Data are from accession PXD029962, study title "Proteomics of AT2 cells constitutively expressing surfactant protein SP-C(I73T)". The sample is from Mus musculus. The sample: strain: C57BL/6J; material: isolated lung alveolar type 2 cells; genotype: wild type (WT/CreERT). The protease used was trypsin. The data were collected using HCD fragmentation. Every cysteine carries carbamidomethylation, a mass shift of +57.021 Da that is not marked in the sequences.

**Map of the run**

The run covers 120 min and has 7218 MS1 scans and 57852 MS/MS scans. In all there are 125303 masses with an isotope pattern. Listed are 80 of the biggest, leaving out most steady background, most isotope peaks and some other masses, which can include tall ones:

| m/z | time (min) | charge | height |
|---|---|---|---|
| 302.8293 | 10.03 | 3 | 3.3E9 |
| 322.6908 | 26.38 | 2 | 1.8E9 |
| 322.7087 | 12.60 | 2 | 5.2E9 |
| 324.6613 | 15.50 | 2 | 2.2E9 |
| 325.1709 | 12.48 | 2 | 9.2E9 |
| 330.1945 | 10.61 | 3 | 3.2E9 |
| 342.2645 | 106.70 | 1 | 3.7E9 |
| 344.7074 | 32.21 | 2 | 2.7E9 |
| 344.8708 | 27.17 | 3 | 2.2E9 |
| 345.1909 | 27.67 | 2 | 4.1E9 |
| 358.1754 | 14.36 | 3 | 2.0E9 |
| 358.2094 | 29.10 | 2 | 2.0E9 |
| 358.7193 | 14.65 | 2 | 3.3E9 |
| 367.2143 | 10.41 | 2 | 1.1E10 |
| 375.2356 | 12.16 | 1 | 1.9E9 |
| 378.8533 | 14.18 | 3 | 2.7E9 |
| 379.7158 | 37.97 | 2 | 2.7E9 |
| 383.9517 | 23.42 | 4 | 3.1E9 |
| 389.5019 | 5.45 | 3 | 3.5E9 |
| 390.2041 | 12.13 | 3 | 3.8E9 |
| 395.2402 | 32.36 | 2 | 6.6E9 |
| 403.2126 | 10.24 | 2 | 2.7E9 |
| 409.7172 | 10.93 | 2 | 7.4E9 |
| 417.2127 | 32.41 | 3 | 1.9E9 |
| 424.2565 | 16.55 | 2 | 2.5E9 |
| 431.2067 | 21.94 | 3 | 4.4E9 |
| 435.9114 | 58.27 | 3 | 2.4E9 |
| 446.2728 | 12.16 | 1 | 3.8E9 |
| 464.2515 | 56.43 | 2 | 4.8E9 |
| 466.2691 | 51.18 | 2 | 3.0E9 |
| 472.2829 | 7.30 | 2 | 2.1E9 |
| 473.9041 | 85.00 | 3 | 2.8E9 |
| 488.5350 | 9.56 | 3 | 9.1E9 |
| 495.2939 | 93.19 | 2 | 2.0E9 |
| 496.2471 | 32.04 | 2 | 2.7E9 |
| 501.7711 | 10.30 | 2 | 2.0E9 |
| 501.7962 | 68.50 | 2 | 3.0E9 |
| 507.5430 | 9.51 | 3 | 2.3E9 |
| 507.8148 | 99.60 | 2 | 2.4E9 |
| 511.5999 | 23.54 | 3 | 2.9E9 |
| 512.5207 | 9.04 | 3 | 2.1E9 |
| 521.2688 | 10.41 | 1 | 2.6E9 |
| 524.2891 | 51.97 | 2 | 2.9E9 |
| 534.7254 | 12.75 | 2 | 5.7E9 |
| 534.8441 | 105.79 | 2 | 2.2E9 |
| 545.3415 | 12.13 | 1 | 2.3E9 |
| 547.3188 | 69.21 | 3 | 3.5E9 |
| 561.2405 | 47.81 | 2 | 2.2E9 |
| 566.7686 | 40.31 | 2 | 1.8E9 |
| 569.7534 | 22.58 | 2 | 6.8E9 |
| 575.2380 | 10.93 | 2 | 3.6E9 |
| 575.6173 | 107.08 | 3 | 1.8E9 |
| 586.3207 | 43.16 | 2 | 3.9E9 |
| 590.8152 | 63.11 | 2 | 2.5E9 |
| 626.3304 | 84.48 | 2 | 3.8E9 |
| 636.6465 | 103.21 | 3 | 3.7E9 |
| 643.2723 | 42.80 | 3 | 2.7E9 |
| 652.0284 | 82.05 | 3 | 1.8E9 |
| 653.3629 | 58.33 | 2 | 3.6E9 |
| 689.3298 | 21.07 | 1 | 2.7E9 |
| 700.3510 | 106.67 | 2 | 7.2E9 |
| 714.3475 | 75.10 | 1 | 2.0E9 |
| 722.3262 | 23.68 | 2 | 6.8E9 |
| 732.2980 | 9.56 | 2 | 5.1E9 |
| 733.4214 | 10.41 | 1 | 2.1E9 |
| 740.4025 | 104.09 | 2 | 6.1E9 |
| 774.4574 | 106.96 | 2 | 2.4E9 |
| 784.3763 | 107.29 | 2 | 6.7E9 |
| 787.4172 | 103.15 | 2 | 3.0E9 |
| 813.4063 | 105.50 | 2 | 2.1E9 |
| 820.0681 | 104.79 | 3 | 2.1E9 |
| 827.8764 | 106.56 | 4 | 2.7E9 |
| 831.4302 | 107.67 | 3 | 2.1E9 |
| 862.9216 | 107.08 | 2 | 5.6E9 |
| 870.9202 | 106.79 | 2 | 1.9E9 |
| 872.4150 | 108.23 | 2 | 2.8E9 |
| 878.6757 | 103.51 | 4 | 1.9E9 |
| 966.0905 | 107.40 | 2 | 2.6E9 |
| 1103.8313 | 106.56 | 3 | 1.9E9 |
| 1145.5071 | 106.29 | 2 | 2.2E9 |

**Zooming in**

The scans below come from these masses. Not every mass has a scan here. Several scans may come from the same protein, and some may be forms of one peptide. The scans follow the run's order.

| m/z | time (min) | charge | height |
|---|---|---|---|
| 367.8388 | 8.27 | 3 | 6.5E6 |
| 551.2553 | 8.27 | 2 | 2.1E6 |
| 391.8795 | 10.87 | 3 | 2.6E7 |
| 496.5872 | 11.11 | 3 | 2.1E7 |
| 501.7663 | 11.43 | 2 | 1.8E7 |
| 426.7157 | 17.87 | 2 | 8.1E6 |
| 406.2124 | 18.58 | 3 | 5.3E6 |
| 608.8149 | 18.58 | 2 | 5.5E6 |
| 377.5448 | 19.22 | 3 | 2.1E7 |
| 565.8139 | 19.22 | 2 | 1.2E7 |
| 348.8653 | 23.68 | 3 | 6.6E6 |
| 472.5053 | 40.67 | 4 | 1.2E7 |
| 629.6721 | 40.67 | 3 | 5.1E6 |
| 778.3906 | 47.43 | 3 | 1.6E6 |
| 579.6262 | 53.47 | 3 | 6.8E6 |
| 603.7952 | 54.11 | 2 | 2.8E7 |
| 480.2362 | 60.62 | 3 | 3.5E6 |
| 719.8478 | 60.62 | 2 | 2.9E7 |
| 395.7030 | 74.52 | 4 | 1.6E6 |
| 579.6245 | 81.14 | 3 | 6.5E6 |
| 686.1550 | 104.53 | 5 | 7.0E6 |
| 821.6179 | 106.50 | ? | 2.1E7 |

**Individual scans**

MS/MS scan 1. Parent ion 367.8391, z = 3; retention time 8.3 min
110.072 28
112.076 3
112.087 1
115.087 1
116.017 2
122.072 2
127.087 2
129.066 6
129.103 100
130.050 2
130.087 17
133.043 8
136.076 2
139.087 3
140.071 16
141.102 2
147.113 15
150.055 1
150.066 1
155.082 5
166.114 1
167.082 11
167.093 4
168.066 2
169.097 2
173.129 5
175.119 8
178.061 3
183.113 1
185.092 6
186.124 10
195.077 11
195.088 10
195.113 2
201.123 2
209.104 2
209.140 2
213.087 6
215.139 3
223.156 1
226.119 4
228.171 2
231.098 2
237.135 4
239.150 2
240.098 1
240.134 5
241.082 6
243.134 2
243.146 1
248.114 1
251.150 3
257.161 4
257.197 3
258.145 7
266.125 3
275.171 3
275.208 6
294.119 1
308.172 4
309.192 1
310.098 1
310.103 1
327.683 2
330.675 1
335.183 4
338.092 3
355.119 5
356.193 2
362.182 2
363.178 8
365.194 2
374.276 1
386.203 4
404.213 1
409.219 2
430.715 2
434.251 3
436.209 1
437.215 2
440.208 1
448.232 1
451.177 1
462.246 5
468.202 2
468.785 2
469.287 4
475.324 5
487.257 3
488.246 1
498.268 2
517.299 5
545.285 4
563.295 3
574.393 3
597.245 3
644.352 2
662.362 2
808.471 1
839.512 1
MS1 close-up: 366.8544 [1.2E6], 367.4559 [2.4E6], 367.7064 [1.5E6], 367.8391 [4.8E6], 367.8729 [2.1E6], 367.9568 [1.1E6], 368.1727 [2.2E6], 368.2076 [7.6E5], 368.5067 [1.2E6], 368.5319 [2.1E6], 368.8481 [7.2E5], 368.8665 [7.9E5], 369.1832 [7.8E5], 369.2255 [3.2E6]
What each peak is:
110.07: immonium H
129.10: y1-H2O
130.09: y1-NH3
133.04: immonium C(cam)
147.11: y1
213.09: b2-H2O
231.10: b2
257.16: y2-H2O
258.15: y2-NH3
275.17: y2
327.68: y5²⁺
356.19: y6²⁺
386.20: y3-H2O
404.21: y3
436.21: y7²⁺
517.30: y4
Candidates, best first:
* ETCGHLEQK (confident)
Source protein: Ciliary rootlet coiled-coil protein 2 (Crocc2, F6XLV1)
Apparently also in the isolation window: EESGKPGAHVTVKK (4+), giving y2 275.21, y3 374.28, y4 475.32, y5 574.39, y8 839.51

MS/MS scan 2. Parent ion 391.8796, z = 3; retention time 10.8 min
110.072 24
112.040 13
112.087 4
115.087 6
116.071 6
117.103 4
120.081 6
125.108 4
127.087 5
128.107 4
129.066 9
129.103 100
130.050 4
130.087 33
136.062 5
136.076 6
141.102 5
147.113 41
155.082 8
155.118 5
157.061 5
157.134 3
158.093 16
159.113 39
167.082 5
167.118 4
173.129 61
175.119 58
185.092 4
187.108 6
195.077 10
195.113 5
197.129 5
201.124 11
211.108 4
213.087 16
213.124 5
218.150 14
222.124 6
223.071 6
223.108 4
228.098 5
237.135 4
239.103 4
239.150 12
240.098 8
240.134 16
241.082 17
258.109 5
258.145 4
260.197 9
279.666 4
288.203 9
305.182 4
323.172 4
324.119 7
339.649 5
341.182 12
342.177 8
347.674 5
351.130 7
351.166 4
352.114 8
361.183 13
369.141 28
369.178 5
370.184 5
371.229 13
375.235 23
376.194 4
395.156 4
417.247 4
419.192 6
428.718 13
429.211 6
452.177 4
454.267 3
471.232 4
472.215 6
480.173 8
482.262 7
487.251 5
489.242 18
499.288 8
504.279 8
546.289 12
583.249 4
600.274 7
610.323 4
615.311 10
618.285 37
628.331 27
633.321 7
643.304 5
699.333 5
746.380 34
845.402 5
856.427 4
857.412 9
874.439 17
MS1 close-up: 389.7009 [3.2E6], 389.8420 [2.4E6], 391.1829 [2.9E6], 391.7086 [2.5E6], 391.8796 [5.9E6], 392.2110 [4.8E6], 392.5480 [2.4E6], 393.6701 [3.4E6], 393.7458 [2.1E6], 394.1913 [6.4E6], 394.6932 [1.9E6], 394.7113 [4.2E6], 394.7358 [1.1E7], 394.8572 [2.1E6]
What each peak is:
112.09: immonium R-NH3
158.09: y1-NH3
173.13: a2
175.12: y1
201.12: b2
361.18: y3
428.72: y7-H2O²⁺
429.21: y7-NH3²⁺
471.23: y4-H2O
472.22: y4-NH3
489.24: y4
600.27: y5-H2O
618.29: y5
746.38: y6
856.43: y7-H2O
857.41: y7-NH3
874.44: y7
Candidates, best first:
* LSVQKEQGER (confident)
Source protein: Ciliary rootlet coiled-coil protein 2 (Crocc2, F6XLV1)

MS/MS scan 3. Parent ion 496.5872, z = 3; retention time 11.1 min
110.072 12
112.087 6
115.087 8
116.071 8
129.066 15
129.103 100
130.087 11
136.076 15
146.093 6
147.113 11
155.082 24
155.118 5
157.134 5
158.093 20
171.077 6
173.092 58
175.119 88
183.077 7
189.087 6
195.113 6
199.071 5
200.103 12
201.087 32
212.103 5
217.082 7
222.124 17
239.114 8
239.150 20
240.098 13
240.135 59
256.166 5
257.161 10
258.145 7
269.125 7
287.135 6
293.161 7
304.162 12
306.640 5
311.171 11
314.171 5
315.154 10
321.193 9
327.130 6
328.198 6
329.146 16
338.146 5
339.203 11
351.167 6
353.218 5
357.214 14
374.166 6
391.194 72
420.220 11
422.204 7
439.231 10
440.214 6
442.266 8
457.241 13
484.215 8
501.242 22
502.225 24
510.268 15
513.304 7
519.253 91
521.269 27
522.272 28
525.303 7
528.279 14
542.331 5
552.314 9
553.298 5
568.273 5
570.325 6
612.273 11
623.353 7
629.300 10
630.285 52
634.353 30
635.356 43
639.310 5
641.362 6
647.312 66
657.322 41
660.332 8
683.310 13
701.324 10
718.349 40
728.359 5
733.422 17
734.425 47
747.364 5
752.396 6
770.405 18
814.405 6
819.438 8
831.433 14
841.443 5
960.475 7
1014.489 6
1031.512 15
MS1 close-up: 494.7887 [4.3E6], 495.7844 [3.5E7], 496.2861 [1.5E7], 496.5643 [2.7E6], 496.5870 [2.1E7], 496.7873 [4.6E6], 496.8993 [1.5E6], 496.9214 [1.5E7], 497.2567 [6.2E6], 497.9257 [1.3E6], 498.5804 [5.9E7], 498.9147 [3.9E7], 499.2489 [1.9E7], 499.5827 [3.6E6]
What each peak is:
112.09: immonium R-NH3
158.09: y1-NH3
173.09: a2
175.12: y1
183.08: b2-H2O
189.09: internal-SE-CO
199.07: internal-SE-H2O
200.10: internal-AQ
201.09: b2
217.08: internal-SE
257.16: internal-QK
287.14: y2-NH3
304.16: y2
314.17: internal-AEL
315.15: y5-H2O²⁺
328.20: internal-QKA
329.15: b3
351.17: y6-NH3²⁺
374.17: y3-NH3
391.19: y3
439.23: b4-H2O
440.21: b4-NH3
442.27: internal-KAEL
457.24: b4
501.24: y4-H2O
502.23: y4-NH3
510.27: b5-H2O
519.25: y4
528.28: b5
629.30: y5-H2O
630.29: y5-NH3
639.31: b6-H2O
647.31: y5
657.32: b6
701.32: y6-NH3
718.35: y6
752.40: b7-H2O
770.41: b7
814.41: y7-NH3
831.43: y7
841.44: b8
960.48: y8
1014.49: y9-NH3
1031.51: y9
Candidates, best first:
* AEQKAELAQQSER (confident)
Source protein: Ciliary rootlet coiled-coil protein 2 (Crocc2, F6XLV1)

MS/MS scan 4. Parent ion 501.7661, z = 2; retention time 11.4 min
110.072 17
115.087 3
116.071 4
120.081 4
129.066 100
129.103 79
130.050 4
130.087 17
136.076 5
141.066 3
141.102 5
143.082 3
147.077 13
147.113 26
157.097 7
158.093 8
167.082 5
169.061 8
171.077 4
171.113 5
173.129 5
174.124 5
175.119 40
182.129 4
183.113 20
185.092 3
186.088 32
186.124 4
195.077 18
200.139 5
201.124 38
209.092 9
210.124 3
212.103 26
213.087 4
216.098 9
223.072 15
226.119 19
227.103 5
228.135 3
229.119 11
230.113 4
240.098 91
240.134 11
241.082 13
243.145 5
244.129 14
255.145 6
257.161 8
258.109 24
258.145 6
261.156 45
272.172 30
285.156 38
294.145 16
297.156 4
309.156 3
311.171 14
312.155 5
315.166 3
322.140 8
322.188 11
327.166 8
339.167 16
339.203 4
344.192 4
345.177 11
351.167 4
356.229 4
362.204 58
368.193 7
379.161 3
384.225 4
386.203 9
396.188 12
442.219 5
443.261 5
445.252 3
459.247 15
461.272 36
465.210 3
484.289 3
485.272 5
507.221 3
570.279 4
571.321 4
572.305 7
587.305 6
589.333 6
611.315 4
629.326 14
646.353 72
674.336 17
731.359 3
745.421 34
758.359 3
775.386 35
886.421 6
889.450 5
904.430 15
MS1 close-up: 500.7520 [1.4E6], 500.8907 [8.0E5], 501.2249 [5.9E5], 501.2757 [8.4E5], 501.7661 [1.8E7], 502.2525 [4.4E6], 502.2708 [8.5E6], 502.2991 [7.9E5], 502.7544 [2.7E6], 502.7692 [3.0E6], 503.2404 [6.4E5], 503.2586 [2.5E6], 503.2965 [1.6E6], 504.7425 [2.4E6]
What each peak is:
129.10: y1-H2O
130.09: y1-NH3
147.11: y1
230.11: a2
240.10: b2-H2O
241.08: b2-NH3
243.15: y2-H2O
244.13: y2-NH3
258.11: b2
261.16: y2
285.16: internal-QVG
315.17: y6-NH3²⁺
339.17: b3-H2O
344.19: y3-H2O
345.18: y3-NH3
362.20: y3
384.23: internal-VGQV
386.20: internal-GQVT
396.19: b4-H2O
443.26: y4-H2O
461.27: y4
571.32: y5-H2O
572.31: y5-NH3
589.33: y5
629.33: y6-NH3
646.35: y6
745.42: y7
Candidates, best first:
* EQVGQVTNK (confident)
Source protein: Ciliary rootlet coiled-coil protein 2 (Crocc2, F6XLV1)

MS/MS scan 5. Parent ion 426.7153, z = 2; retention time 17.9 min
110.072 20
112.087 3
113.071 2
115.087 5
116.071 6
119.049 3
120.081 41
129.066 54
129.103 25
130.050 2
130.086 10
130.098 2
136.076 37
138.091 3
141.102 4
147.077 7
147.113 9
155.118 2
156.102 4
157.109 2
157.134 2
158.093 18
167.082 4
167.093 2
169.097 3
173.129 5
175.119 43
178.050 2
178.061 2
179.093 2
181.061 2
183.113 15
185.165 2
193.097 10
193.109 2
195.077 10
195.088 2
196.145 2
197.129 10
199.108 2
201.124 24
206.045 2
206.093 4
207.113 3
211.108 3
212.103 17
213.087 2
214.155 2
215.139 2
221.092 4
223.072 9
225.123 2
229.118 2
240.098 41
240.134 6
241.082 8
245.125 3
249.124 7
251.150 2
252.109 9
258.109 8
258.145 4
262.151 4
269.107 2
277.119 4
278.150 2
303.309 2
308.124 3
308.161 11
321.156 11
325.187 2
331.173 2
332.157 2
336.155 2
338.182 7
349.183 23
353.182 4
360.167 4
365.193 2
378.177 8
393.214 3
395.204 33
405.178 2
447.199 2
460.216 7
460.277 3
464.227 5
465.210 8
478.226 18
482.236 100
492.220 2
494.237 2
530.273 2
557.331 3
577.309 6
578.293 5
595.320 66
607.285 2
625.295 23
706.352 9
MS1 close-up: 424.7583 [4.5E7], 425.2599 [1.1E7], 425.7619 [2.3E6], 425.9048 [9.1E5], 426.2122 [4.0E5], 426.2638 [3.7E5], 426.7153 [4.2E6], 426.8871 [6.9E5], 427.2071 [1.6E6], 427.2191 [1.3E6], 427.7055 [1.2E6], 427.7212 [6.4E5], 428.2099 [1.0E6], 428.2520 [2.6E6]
What each peak is:
112.09: immonium R-NH3
136.08: immonium Y
157.11: y1-H2O
158.09: y1-NH3
173.13: internal-LS-CO
175.12: y1
183.11: internal-LS-H2O
193.10: internal-GY-CO
201.12: internal-LS
221.09: internal-GY
240.10: b2-H2O
240.13: internal-LSG-H2O
241.08: b2-NH3
258.11: b2
258.15: internal-LSG
308.12: internal-SGY
321.16: y2-NH3
338.18: y2
353.18: b3-H2O
378.18: y3-NH3
395.20: y3
464.23: y4-H2O
465.21: y4-NH3
482.24: y4
577.31: y5-H2O
578.29: y5-NH3
595.32: y5
706.35: y6-NH3
Candidates, best first:
* EQLSGYR (confident)
Source protein: Ciliary rootlet coiled-coil protein 2 (Crocc2, F6XLV1)

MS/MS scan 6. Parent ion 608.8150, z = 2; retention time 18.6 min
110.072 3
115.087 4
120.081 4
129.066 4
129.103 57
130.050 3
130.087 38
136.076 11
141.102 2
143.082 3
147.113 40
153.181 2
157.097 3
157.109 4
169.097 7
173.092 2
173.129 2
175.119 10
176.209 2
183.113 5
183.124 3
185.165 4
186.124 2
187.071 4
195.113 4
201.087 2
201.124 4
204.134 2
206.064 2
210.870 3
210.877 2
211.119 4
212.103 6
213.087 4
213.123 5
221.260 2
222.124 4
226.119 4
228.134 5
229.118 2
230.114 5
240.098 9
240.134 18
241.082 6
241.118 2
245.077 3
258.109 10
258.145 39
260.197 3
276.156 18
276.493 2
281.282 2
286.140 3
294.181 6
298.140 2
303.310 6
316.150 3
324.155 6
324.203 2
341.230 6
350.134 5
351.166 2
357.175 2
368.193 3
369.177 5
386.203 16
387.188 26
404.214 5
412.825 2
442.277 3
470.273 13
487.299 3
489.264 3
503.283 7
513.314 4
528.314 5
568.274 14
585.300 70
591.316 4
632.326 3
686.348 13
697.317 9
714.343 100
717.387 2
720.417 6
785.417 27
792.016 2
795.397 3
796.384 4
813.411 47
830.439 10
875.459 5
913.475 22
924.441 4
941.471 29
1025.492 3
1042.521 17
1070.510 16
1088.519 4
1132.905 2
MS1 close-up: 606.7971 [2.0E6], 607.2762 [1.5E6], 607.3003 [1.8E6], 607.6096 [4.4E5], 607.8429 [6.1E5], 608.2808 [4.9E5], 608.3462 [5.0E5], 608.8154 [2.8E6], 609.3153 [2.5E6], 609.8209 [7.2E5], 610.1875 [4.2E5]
What each peak is:
129.10: y1-H2O
130.09: y1-NH3
147.11: y1
201.12: internal-EV-CO
211.12: b2-NH3
228.13: internal-VQ
229.12: internal-EV
230.11: internal-QE-CO
240.10: internal-QE-H2O
245.08: internal-ED
258.11: internal-QE
258.15: y2-H2O
276.16: y2
324.20: b3-NH3
341.23: b3
357.18: internal-EVQ
386.20: y3-H2O
387.19: y3-NH3
404.21: y3
442.28: a4
470.27: b4
503.28: y4
568.27: b5-NH3
585.30: b5
632.33: y5
686.35: a6
697.32: b6-NH3
714.34: b6
785.42: a7
795.40: b7-H2O
796.38: b7-NH3
813.41: b7
913.48: a8
924.44: b8-NH3
941.47: b8
1042.52: a9
1070.51: b9
Candidates, best first:
* RALEDEVQEK (confident)
Source protein: Ciliary rootlet coiled-coil protein 2 (Crocc2, F6XLV1)

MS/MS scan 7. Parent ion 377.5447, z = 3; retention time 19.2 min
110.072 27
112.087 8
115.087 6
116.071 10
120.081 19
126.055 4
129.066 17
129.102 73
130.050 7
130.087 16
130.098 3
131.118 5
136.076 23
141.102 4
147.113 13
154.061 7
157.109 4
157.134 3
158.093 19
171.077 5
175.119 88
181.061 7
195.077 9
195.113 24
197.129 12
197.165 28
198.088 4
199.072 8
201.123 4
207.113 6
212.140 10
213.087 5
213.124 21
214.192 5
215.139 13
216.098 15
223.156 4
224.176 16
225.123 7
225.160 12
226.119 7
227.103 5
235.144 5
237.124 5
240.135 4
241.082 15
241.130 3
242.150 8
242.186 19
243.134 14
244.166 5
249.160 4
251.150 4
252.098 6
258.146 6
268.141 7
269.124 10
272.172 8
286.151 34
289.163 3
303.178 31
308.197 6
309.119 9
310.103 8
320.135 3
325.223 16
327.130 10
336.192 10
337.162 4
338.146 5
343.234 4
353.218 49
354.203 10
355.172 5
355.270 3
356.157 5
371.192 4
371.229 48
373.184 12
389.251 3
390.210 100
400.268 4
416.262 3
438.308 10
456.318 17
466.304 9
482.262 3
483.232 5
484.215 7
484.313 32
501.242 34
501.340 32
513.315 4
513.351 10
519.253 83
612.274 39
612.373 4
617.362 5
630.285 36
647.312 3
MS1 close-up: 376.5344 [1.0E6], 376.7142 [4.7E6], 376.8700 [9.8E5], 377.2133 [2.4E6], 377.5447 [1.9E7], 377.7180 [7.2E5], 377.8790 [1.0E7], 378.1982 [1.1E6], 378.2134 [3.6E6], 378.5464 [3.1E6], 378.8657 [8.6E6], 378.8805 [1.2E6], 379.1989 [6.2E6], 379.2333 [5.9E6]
What each peak is:
112.09: immonium R-NH3
157.11: y1-H2O
158.09: y1-NH3
175.12: y1
198.09: internal-SQ-H2O
214.19: a2
215.14: internal-LE-CO
216.10: internal-SQ
224.18: b2-H2O
225.12: internal-LE-H2O
225.16: b2-NH3
242.15: internal-LQ
242.19: b2
243.13: internal-LE
286.15: y2-NH3
303.18: y2
343.23: a3
353.22: b3-H2O
354.20: b3-NH3
371.19: internal-ELQ
371.23: b3
373.18: y3-NH3
390.21: y3
456.32: a4
466.30: b4-H2O
484.31: b4
501.24: y4-H2O
519.25: y4
612.37: b5
630.29: y5-NH3
647.31: y5
Candidates, best first:
* KLELQESQR (confident)
Source protein: Ciliary rootlet coiled-coil protein 2 (Crocc2, F6XLV1)

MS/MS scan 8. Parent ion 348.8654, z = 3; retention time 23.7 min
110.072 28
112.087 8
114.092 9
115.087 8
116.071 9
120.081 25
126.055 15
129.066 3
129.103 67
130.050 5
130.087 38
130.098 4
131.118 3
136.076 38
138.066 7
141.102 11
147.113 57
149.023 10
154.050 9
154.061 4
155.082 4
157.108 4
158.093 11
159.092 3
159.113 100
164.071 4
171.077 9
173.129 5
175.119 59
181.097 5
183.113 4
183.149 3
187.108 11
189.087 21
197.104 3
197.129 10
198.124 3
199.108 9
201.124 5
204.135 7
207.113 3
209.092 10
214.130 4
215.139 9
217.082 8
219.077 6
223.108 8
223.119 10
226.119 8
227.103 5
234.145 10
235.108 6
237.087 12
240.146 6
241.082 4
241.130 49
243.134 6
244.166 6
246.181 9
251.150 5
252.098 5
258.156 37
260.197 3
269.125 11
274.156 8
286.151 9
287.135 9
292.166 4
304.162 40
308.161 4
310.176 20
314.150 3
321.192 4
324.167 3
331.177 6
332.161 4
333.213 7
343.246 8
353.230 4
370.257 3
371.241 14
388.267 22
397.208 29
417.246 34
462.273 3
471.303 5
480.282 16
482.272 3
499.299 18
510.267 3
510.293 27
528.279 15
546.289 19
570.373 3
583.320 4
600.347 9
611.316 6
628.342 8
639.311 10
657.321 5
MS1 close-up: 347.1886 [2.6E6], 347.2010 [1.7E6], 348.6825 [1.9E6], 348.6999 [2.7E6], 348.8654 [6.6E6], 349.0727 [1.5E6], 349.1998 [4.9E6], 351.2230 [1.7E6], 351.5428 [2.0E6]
What each peak is:
112.09: immonium R-NH3
157.11: y1-H2O
158.09: y1-NH3
175.12: y1
240.15: b2-H2O
241.13: b2-NH3
258.16: b2
286.15: y2-H2O
287.14: y2-NH3
304.16: y2
343.25: a3
353.23: b3-H2O
371.24: b3
417.25: y3
471.30: a4
482.27: b4-NH3
499.30: b4
528.28: y4-H2O
546.29: y4
600.35: a5
611.32: b5-NH3
628.34: b5
657.32: y5-NH3
Candidates, best first:
* TRLQELER (confident)
Source protein: Ciliary rootlet coiled-coil protein 2 (Crocc2, F6XLV1) (or a close relative)

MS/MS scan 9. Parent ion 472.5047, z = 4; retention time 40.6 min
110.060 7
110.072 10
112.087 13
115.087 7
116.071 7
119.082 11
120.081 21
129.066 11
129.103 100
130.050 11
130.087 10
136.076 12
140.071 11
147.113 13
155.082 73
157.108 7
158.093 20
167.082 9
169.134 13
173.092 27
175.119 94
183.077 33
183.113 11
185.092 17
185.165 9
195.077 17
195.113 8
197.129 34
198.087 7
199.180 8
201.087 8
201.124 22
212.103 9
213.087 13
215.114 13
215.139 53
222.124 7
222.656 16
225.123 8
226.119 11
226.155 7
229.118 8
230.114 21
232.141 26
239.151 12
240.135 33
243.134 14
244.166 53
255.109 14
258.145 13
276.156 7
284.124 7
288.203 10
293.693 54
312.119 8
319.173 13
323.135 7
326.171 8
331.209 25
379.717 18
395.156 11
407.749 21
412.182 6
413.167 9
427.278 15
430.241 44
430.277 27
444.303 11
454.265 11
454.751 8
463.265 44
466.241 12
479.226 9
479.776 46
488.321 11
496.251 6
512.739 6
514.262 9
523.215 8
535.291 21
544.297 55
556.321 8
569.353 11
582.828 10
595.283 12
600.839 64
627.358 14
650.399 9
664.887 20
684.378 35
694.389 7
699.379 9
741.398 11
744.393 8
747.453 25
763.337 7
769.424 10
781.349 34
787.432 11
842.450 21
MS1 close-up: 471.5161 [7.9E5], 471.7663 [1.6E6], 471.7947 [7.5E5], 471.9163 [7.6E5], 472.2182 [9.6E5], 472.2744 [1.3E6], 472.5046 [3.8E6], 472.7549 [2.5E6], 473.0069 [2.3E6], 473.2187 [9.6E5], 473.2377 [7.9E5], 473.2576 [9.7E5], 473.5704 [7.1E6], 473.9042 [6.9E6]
What each peak is:
112.09: immonium R-NH3
157.11: y1-H2O
158.09: y1-NH3
173.09: a2
175.12: y1
183.08: b2-H2O
201.09: b2
222.66: y3²⁺
312.12: b3-H2O
379.72: y6²⁺
413.17: b4-H2O
427.28: y3-NH3
430.24: y7²⁺
444.30: y3
479.78: y8²⁺
535.29: y9-H2O²⁺
544.30: y9²⁺
556.32: y4-NH3
600.84: y10²⁺
627.36: y5-NH3
664.89: y11²⁺
741.40: y6-NH3
842.45: y7-NH3
Candidates, best first:
* EAETQKLEVTNAELRR (confident)
Source protein: Ciliary rootlet coiled-coil protein 2 (Crocc2, F6XLV1)

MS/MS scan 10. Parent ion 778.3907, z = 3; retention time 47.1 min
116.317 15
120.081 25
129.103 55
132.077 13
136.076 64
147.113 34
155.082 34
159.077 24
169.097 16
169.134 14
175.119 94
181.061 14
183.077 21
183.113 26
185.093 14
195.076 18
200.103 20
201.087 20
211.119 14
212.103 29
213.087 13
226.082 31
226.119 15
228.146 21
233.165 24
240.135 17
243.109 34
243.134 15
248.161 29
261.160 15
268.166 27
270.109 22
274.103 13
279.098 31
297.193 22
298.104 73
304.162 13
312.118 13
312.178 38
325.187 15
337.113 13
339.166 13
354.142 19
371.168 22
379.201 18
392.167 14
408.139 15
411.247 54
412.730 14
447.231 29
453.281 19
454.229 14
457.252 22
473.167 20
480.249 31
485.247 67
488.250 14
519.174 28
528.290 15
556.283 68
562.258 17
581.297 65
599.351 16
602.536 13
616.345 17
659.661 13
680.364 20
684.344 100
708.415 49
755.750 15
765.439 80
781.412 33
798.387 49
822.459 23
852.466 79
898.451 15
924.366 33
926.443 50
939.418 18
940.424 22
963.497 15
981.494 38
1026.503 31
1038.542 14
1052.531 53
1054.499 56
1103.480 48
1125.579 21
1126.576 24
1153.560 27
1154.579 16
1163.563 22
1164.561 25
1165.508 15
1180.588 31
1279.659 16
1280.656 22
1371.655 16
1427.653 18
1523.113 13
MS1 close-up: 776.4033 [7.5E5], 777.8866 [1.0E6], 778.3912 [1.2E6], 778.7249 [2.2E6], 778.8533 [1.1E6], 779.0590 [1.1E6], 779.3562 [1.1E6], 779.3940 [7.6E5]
What each peak is:
129.10: y1-H2O
147.11: y1
211.12: b2-NH3
228.15: b2
248.16: y2
371.17: internal-QNQ
379.20: y3
457.25: a4
480.25: y4
485.25: b4
528.29: a5
556.28: b5
581.30: y5
680.36: y6
684.34: b6
781.41: y7
798.39: b7
898.45: a8
926.44: b8
981.49: y9
1026.50: a9
1052.53: y10
1054.50: b9
1163.56: y11-NH3
1164.56: y11-NH3+i
1180.59: y11
1279.66: y12
1280.66: y12+i
Candidates, best first:
* ARQEAQNQQVQAEATVTTMTK (confident)
Source protein: Ciliary rootlet coiled-coil protein 2 (Crocc2, F6XLV1)

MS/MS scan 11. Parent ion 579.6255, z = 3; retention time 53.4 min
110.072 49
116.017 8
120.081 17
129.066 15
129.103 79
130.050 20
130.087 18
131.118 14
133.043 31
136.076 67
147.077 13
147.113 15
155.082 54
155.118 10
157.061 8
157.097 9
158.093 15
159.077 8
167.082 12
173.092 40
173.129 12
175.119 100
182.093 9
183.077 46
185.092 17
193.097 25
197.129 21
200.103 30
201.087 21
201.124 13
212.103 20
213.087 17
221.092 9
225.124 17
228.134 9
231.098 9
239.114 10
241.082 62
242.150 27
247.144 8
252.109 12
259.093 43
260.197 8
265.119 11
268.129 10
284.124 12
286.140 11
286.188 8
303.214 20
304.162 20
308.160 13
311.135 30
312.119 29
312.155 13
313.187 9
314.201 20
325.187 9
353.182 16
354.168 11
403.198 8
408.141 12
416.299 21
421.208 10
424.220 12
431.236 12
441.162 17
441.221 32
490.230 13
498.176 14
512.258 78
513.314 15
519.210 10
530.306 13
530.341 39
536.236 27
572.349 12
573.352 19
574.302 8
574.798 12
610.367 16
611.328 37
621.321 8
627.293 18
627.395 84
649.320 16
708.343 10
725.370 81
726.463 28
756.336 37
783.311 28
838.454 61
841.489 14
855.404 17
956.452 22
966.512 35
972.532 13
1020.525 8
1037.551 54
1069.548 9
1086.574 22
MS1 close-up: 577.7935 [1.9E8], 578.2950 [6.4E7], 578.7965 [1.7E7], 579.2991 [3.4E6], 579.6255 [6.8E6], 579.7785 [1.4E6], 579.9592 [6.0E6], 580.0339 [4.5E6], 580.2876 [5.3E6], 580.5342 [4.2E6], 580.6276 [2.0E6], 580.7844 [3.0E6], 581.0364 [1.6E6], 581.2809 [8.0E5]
What each peak is:
110.07: immonium H
158.09: y1-NH3
173.09: a2
175.12: y1
183.08: b2-H2O
201.09: b2
304.16: y2
312.12: b3-H2O
313.19: internal-LQA
441.16: b4-H2O
441.22: y3
512.26: y4
574.30: y10-H2O²⁺
574.80: y10-NH3²⁺
611.33: y5
708.34: y6-NH3
725.37: y6
838.45: y7
966.51: y8
1020.53: y9-NH3
1037.55: y9
Candidates, best first:
* EAEELQAQLNVAHER (confident)
Source protein: Ciliary rootlet coiled-coil protein 2 (Crocc2, F6XLV1)

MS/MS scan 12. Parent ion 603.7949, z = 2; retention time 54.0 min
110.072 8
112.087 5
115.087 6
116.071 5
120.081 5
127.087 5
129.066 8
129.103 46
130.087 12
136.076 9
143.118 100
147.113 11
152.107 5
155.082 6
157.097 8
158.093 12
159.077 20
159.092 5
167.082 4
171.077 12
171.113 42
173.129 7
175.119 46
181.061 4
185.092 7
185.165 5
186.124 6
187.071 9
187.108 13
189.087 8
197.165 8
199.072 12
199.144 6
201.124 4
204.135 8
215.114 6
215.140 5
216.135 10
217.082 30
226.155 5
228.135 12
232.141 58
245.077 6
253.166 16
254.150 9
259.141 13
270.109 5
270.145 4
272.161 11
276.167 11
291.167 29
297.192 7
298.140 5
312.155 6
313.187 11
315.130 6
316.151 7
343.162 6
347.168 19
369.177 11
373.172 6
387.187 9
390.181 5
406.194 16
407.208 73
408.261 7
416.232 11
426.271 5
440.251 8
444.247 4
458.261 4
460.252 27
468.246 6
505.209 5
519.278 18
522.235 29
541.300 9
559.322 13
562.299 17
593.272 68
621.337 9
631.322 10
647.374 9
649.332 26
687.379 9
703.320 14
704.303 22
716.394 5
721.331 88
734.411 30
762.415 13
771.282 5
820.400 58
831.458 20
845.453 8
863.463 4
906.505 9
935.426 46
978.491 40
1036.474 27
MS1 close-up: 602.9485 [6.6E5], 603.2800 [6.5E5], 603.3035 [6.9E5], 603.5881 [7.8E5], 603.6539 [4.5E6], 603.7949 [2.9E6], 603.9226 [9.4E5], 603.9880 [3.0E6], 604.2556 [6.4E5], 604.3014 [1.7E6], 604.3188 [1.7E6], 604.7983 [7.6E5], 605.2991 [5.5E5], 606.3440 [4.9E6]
What each peak is:
112.09: immonium R-NH3
143.12: a2
158.09: y1-NH3
159.08: internal-AD-CO
171.11: b2
175.12: y1
187.07: internal-AD
189.09: internal-TD-CO
199.07: internal-TD-H2O
215.14: internal-LT
217.08: internal-TD
228.14: internal-VQ
254.15: b3-H2O
259.14: y2-NH3
272.16: b3
276.17: y2
298.14: internal-TDV-H2O
315.13: internal-QAD
316.15: internal-TDV
343.16: internal-DVQ
369.18: b4-H2O
387.19: b4
390.18: y3-NH3
407.21: y3
468.25: b5-H2O
505.21: y4-NH3
522.24: y4
593.27: y5
703.32: y6-H2O
704.30: y6-NH3
721.33: y6
820.40: y7
935.43: y8
1036.47: y9
Candidates, best first:
* GLTDVQADMTR (confident)
Source protein: Ciliary rootlet coiled-coil protein 2 (Crocc2, F6XLV1)

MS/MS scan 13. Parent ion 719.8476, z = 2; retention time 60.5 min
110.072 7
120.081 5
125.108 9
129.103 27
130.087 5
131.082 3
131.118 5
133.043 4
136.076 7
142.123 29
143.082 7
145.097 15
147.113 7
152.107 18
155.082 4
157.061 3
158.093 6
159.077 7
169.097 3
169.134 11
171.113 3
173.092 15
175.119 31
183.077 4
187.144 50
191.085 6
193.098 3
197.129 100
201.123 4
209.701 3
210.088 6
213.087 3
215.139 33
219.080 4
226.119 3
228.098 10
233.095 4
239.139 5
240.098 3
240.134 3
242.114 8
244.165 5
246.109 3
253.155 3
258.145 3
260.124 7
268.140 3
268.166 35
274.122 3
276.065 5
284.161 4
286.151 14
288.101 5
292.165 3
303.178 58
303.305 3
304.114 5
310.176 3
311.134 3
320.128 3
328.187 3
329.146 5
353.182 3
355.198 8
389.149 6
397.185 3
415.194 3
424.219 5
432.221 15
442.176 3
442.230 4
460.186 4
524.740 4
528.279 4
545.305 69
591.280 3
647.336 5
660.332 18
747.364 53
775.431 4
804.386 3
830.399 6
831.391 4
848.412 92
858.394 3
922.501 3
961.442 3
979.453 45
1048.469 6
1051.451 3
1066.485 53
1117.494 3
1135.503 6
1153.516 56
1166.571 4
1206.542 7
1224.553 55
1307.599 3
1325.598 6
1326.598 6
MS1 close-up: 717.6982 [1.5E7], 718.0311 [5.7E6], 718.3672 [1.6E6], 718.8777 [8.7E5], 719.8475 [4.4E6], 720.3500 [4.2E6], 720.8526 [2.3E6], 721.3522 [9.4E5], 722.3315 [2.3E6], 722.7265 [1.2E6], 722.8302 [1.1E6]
What each peak is:
131.08: internal-AS-CO
145.10: internal-TA-CO
155.08: internal-TA-H2O
158.09: y1-NH3
159.08: internal-AS
173.09: internal-TA
175.12: y1
187.14: a2
191.09: internal-SM-CO
197.13: b2-H2O
215.14: b2
219.08: internal-SM
228.10: internal-ASS-H2O
233.10: internal-MT
242.11: internal-TAS-H2O
246.11: internal-ASS
260.12: internal-TAS
268.17: b3-H2O
286.15: y2-NH3
303.18: y2
304.11: internal-TSD
320.13: internal-SMT
355.20: b4-H2O
415.19: y3-NH3
432.22: y3
442.23: b5-H2O
524.74: y9-H2O²⁺
528.28: y4-NH3
545.31: y4
591.28: b6
660.33: y5
747.36: y6
830.40: y7-H2O
831.39: y7-NH3
848.41: y7
961.44: y8-H2O
979.45: y8
1048.47: y9-H2O
1066.49: y9
1135.50: y10-H2O
1153.52: y10
1206.54: y11-H2O
1224.55: y11
1307.60: y12-H2O
1325.60: y12
1326.60: y12+i
Candidates, best first:
* LTASSMTSDLEQR (confident)
Source protein: Ciliary rootlet coiled-coil protein 2 (Crocc2, F6XLV1)

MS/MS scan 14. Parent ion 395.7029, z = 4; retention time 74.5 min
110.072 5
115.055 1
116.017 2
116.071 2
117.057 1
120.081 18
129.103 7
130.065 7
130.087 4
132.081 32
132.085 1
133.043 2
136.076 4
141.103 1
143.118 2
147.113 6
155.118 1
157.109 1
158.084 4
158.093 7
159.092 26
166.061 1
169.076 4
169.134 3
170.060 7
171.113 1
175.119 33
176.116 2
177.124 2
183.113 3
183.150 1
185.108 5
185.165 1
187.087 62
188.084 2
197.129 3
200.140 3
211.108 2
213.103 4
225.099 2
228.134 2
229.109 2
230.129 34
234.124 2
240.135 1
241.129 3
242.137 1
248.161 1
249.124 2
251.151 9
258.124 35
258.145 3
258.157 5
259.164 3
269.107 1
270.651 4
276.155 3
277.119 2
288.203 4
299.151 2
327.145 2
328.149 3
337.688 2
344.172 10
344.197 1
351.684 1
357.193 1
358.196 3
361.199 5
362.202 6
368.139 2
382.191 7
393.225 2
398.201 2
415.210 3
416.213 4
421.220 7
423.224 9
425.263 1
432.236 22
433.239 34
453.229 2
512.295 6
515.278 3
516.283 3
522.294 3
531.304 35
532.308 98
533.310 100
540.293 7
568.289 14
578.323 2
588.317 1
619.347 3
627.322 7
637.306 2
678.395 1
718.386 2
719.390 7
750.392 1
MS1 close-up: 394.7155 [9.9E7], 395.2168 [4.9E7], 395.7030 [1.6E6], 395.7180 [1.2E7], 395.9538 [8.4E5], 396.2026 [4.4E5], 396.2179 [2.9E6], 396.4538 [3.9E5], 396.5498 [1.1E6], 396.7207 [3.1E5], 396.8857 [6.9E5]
What each peak is:
110.07: immonium H
133.04: immonium C(cam)
157.11: y1-H2O
158.09: y1-NH3
175.12: y1
251.15: b2
288.20: y2
382.19: b3
425.26: y3
453.23: b4
512.30: y4
627.32: y5
Candidates, best first:
* LHMACLNLDSHLR (probable)
Source protein: Ciliary rootlet coiled-coil protein 2 (Crocc2, F6XLV1)
Apparently also in the isolation window: TRYFPVFEK (3+), giving y1 147.11, b2 258.16, y2 276.16, b3 421.22, y3 423.22, y4 522.29, b4 568.29, y5 619.35

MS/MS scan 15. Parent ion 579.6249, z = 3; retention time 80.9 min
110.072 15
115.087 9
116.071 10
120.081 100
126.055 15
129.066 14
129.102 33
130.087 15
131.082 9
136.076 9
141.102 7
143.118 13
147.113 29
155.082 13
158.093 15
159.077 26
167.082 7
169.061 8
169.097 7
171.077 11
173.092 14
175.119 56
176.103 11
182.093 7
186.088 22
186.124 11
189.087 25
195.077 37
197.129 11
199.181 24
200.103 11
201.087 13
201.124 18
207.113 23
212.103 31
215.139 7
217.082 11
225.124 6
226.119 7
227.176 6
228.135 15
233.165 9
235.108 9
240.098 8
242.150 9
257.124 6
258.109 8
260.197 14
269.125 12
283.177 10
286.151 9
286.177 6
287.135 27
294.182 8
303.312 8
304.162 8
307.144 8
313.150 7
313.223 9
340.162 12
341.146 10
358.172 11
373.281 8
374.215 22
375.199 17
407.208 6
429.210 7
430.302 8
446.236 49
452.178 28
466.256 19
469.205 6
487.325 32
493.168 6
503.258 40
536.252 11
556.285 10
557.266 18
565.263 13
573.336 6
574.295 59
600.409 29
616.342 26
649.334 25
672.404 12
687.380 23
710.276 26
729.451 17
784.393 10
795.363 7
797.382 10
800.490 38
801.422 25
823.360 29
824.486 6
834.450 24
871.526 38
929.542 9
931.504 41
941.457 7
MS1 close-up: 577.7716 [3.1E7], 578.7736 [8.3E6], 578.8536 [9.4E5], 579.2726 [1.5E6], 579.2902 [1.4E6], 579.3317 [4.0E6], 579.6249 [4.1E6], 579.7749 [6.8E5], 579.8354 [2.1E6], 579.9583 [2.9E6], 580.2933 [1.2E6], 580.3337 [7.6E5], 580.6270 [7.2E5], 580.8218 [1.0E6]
What each peak is:
110.07: immonium H
158.09: y1-NH3
175.12: y1
182.09: b2-H2O
200.10: b2
286.15: y2-NH3
374.22: y3
503.26: y4
616.34: y5
710.28: b6
784.39: y7-NH3
795.36: a7
801.42: y7
823.36: b7
Candidates, best first:
* AQEHEDLLGQLEAQR (confident)
Source protein: Ciliary rootlet coiled-coil protein 2 (Crocc2, F6XLV1)
Apparently also in the isolation window: TGQAAELGGLLK (2+), giving y1 147.11, b2 159.08, y2 260.20, b3 287.14, b4 358.17, y3 373.28, b5 429.21, y4 430.30, y5 487.33, y6 600.41, y7 729.45, y8 800.49, y9 871.53

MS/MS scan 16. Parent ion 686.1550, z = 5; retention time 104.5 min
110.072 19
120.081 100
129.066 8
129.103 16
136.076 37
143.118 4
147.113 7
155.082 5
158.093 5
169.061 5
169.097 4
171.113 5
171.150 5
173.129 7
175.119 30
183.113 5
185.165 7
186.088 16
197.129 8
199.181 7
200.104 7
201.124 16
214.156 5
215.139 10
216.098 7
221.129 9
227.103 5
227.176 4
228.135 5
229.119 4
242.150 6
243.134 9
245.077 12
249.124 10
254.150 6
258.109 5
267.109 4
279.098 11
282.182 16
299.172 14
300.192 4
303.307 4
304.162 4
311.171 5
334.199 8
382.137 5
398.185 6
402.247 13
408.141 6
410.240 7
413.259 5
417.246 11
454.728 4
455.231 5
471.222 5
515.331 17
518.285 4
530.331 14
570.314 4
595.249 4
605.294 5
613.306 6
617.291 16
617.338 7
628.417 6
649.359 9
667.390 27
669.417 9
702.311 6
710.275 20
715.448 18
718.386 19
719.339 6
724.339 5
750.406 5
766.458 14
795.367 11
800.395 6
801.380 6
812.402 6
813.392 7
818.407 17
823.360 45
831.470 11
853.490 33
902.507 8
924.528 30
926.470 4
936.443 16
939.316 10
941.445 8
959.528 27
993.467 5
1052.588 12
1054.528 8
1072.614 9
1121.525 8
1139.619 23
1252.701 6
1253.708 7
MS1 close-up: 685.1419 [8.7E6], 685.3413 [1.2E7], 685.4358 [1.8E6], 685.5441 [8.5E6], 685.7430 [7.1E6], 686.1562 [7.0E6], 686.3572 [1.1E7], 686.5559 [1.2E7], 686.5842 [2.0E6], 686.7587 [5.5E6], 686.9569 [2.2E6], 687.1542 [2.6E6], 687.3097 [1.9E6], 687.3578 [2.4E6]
Compared with scan 15, this peptide measures about 1689.89 Da heavier. Shared peaks include scan 15's b2, b6, b7 and y1.
What each peak is:
110.07: immonium H
158.09: y1-NH3
175.12: y1
200.10: b2
299.17: internal-LGQ
304.16: y2
334.20: y5²⁺
382.14: internal-HED
417.25: y3
518.29: y9-NH3²⁺
530.33: y4
570.31: y10²⁺
595.25: b5
667.39: y5
710.28: b6
766.46: y6
795.37: a7
823.36: b7
853.49: y7
924.53: y8
936.44: b8
993.47: b9
1052.59: y9
1121.53: b10
1139.62: y10
1252.70: y11
1253.71: y11+i
Candidates, best first:
* AQEHEDLLGQLEAQRQEAQLSQASVHLLER (confident)
Source protein: Ciliary rootlet coiled-coil protein 2 (Crocc2, F6XLV1)
Apparently also in the isolation window: LSVLGAITSVQQR (2+), giving b2 201.12, b3 300.19, y5 617.34, y6 718.39, y7 831.47, y8 902.51, y9 959.53, y10 1072.61

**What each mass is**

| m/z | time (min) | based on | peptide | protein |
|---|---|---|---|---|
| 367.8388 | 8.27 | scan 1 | ETCGHLEQK | Crocc2 |
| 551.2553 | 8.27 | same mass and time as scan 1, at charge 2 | ETCGHLEQK | Crocc2 |
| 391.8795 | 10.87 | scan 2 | LSVQKEQGER | Crocc2 |
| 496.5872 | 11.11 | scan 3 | AEQKAELAQQSER | Crocc2 |
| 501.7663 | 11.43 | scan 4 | EQVGQVTNK | Crocc2 |
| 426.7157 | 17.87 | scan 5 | EQLSGYR | Crocc2 |
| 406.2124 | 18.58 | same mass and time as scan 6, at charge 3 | RALEDEVQEK | Crocc2 |
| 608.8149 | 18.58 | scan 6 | RALEDEVQEK | Crocc2 |
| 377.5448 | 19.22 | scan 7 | KLELQESQR | Crocc2 |
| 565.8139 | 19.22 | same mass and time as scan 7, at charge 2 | KLELQESQR | Crocc2 |
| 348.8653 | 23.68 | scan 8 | TRLQELER | Crocc2 (or a close relative) |
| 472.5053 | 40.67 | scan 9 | EAETQKLEVTNAELRR | Crocc2 |
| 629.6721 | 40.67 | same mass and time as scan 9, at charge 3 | EAETQKLEVTNAELRR | Crocc2 |
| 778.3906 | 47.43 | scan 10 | ARQEAQNQQVQAEATVTTMTK | Crocc2 |
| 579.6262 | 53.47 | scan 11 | EAEELQAQLNVAHER | Crocc2 |
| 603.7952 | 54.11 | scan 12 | GLTDVQADMTR | Crocc2 |
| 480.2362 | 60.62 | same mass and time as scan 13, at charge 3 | LTASSMTSDLEQR | Crocc2 |
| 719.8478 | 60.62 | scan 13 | LTASSMTSDLEQR | Crocc2 |
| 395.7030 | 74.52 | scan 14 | LHMACLNLDSHLR | Crocc2 |
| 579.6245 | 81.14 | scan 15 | AQEHEDLLGQLEAQR | Crocc2 |
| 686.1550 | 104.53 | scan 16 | AQEHEDLLGQLEAQRQEAQLSQASVHLLER | Crocc2 |
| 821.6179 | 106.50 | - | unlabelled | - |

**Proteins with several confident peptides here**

- Scans 1, 2, 3, 4, 5, 6, 7, 8, 9, 10, 11, 12, 13, 14, 15 and 16: 16 peptides of Ciliary rootlet coiled-coil protein 2 (Crocc2, F6XLV1). These scans cover residues 204-212, 245-255, 260-285, 321-330, 459-465, 479-508, 528-543, 549-561, 711-719, 739-747, 992-1012, 1052-1066, 1093-1102 and 1156-1163 of its 1638 residues. 1 of the peptides could also come from a close relative.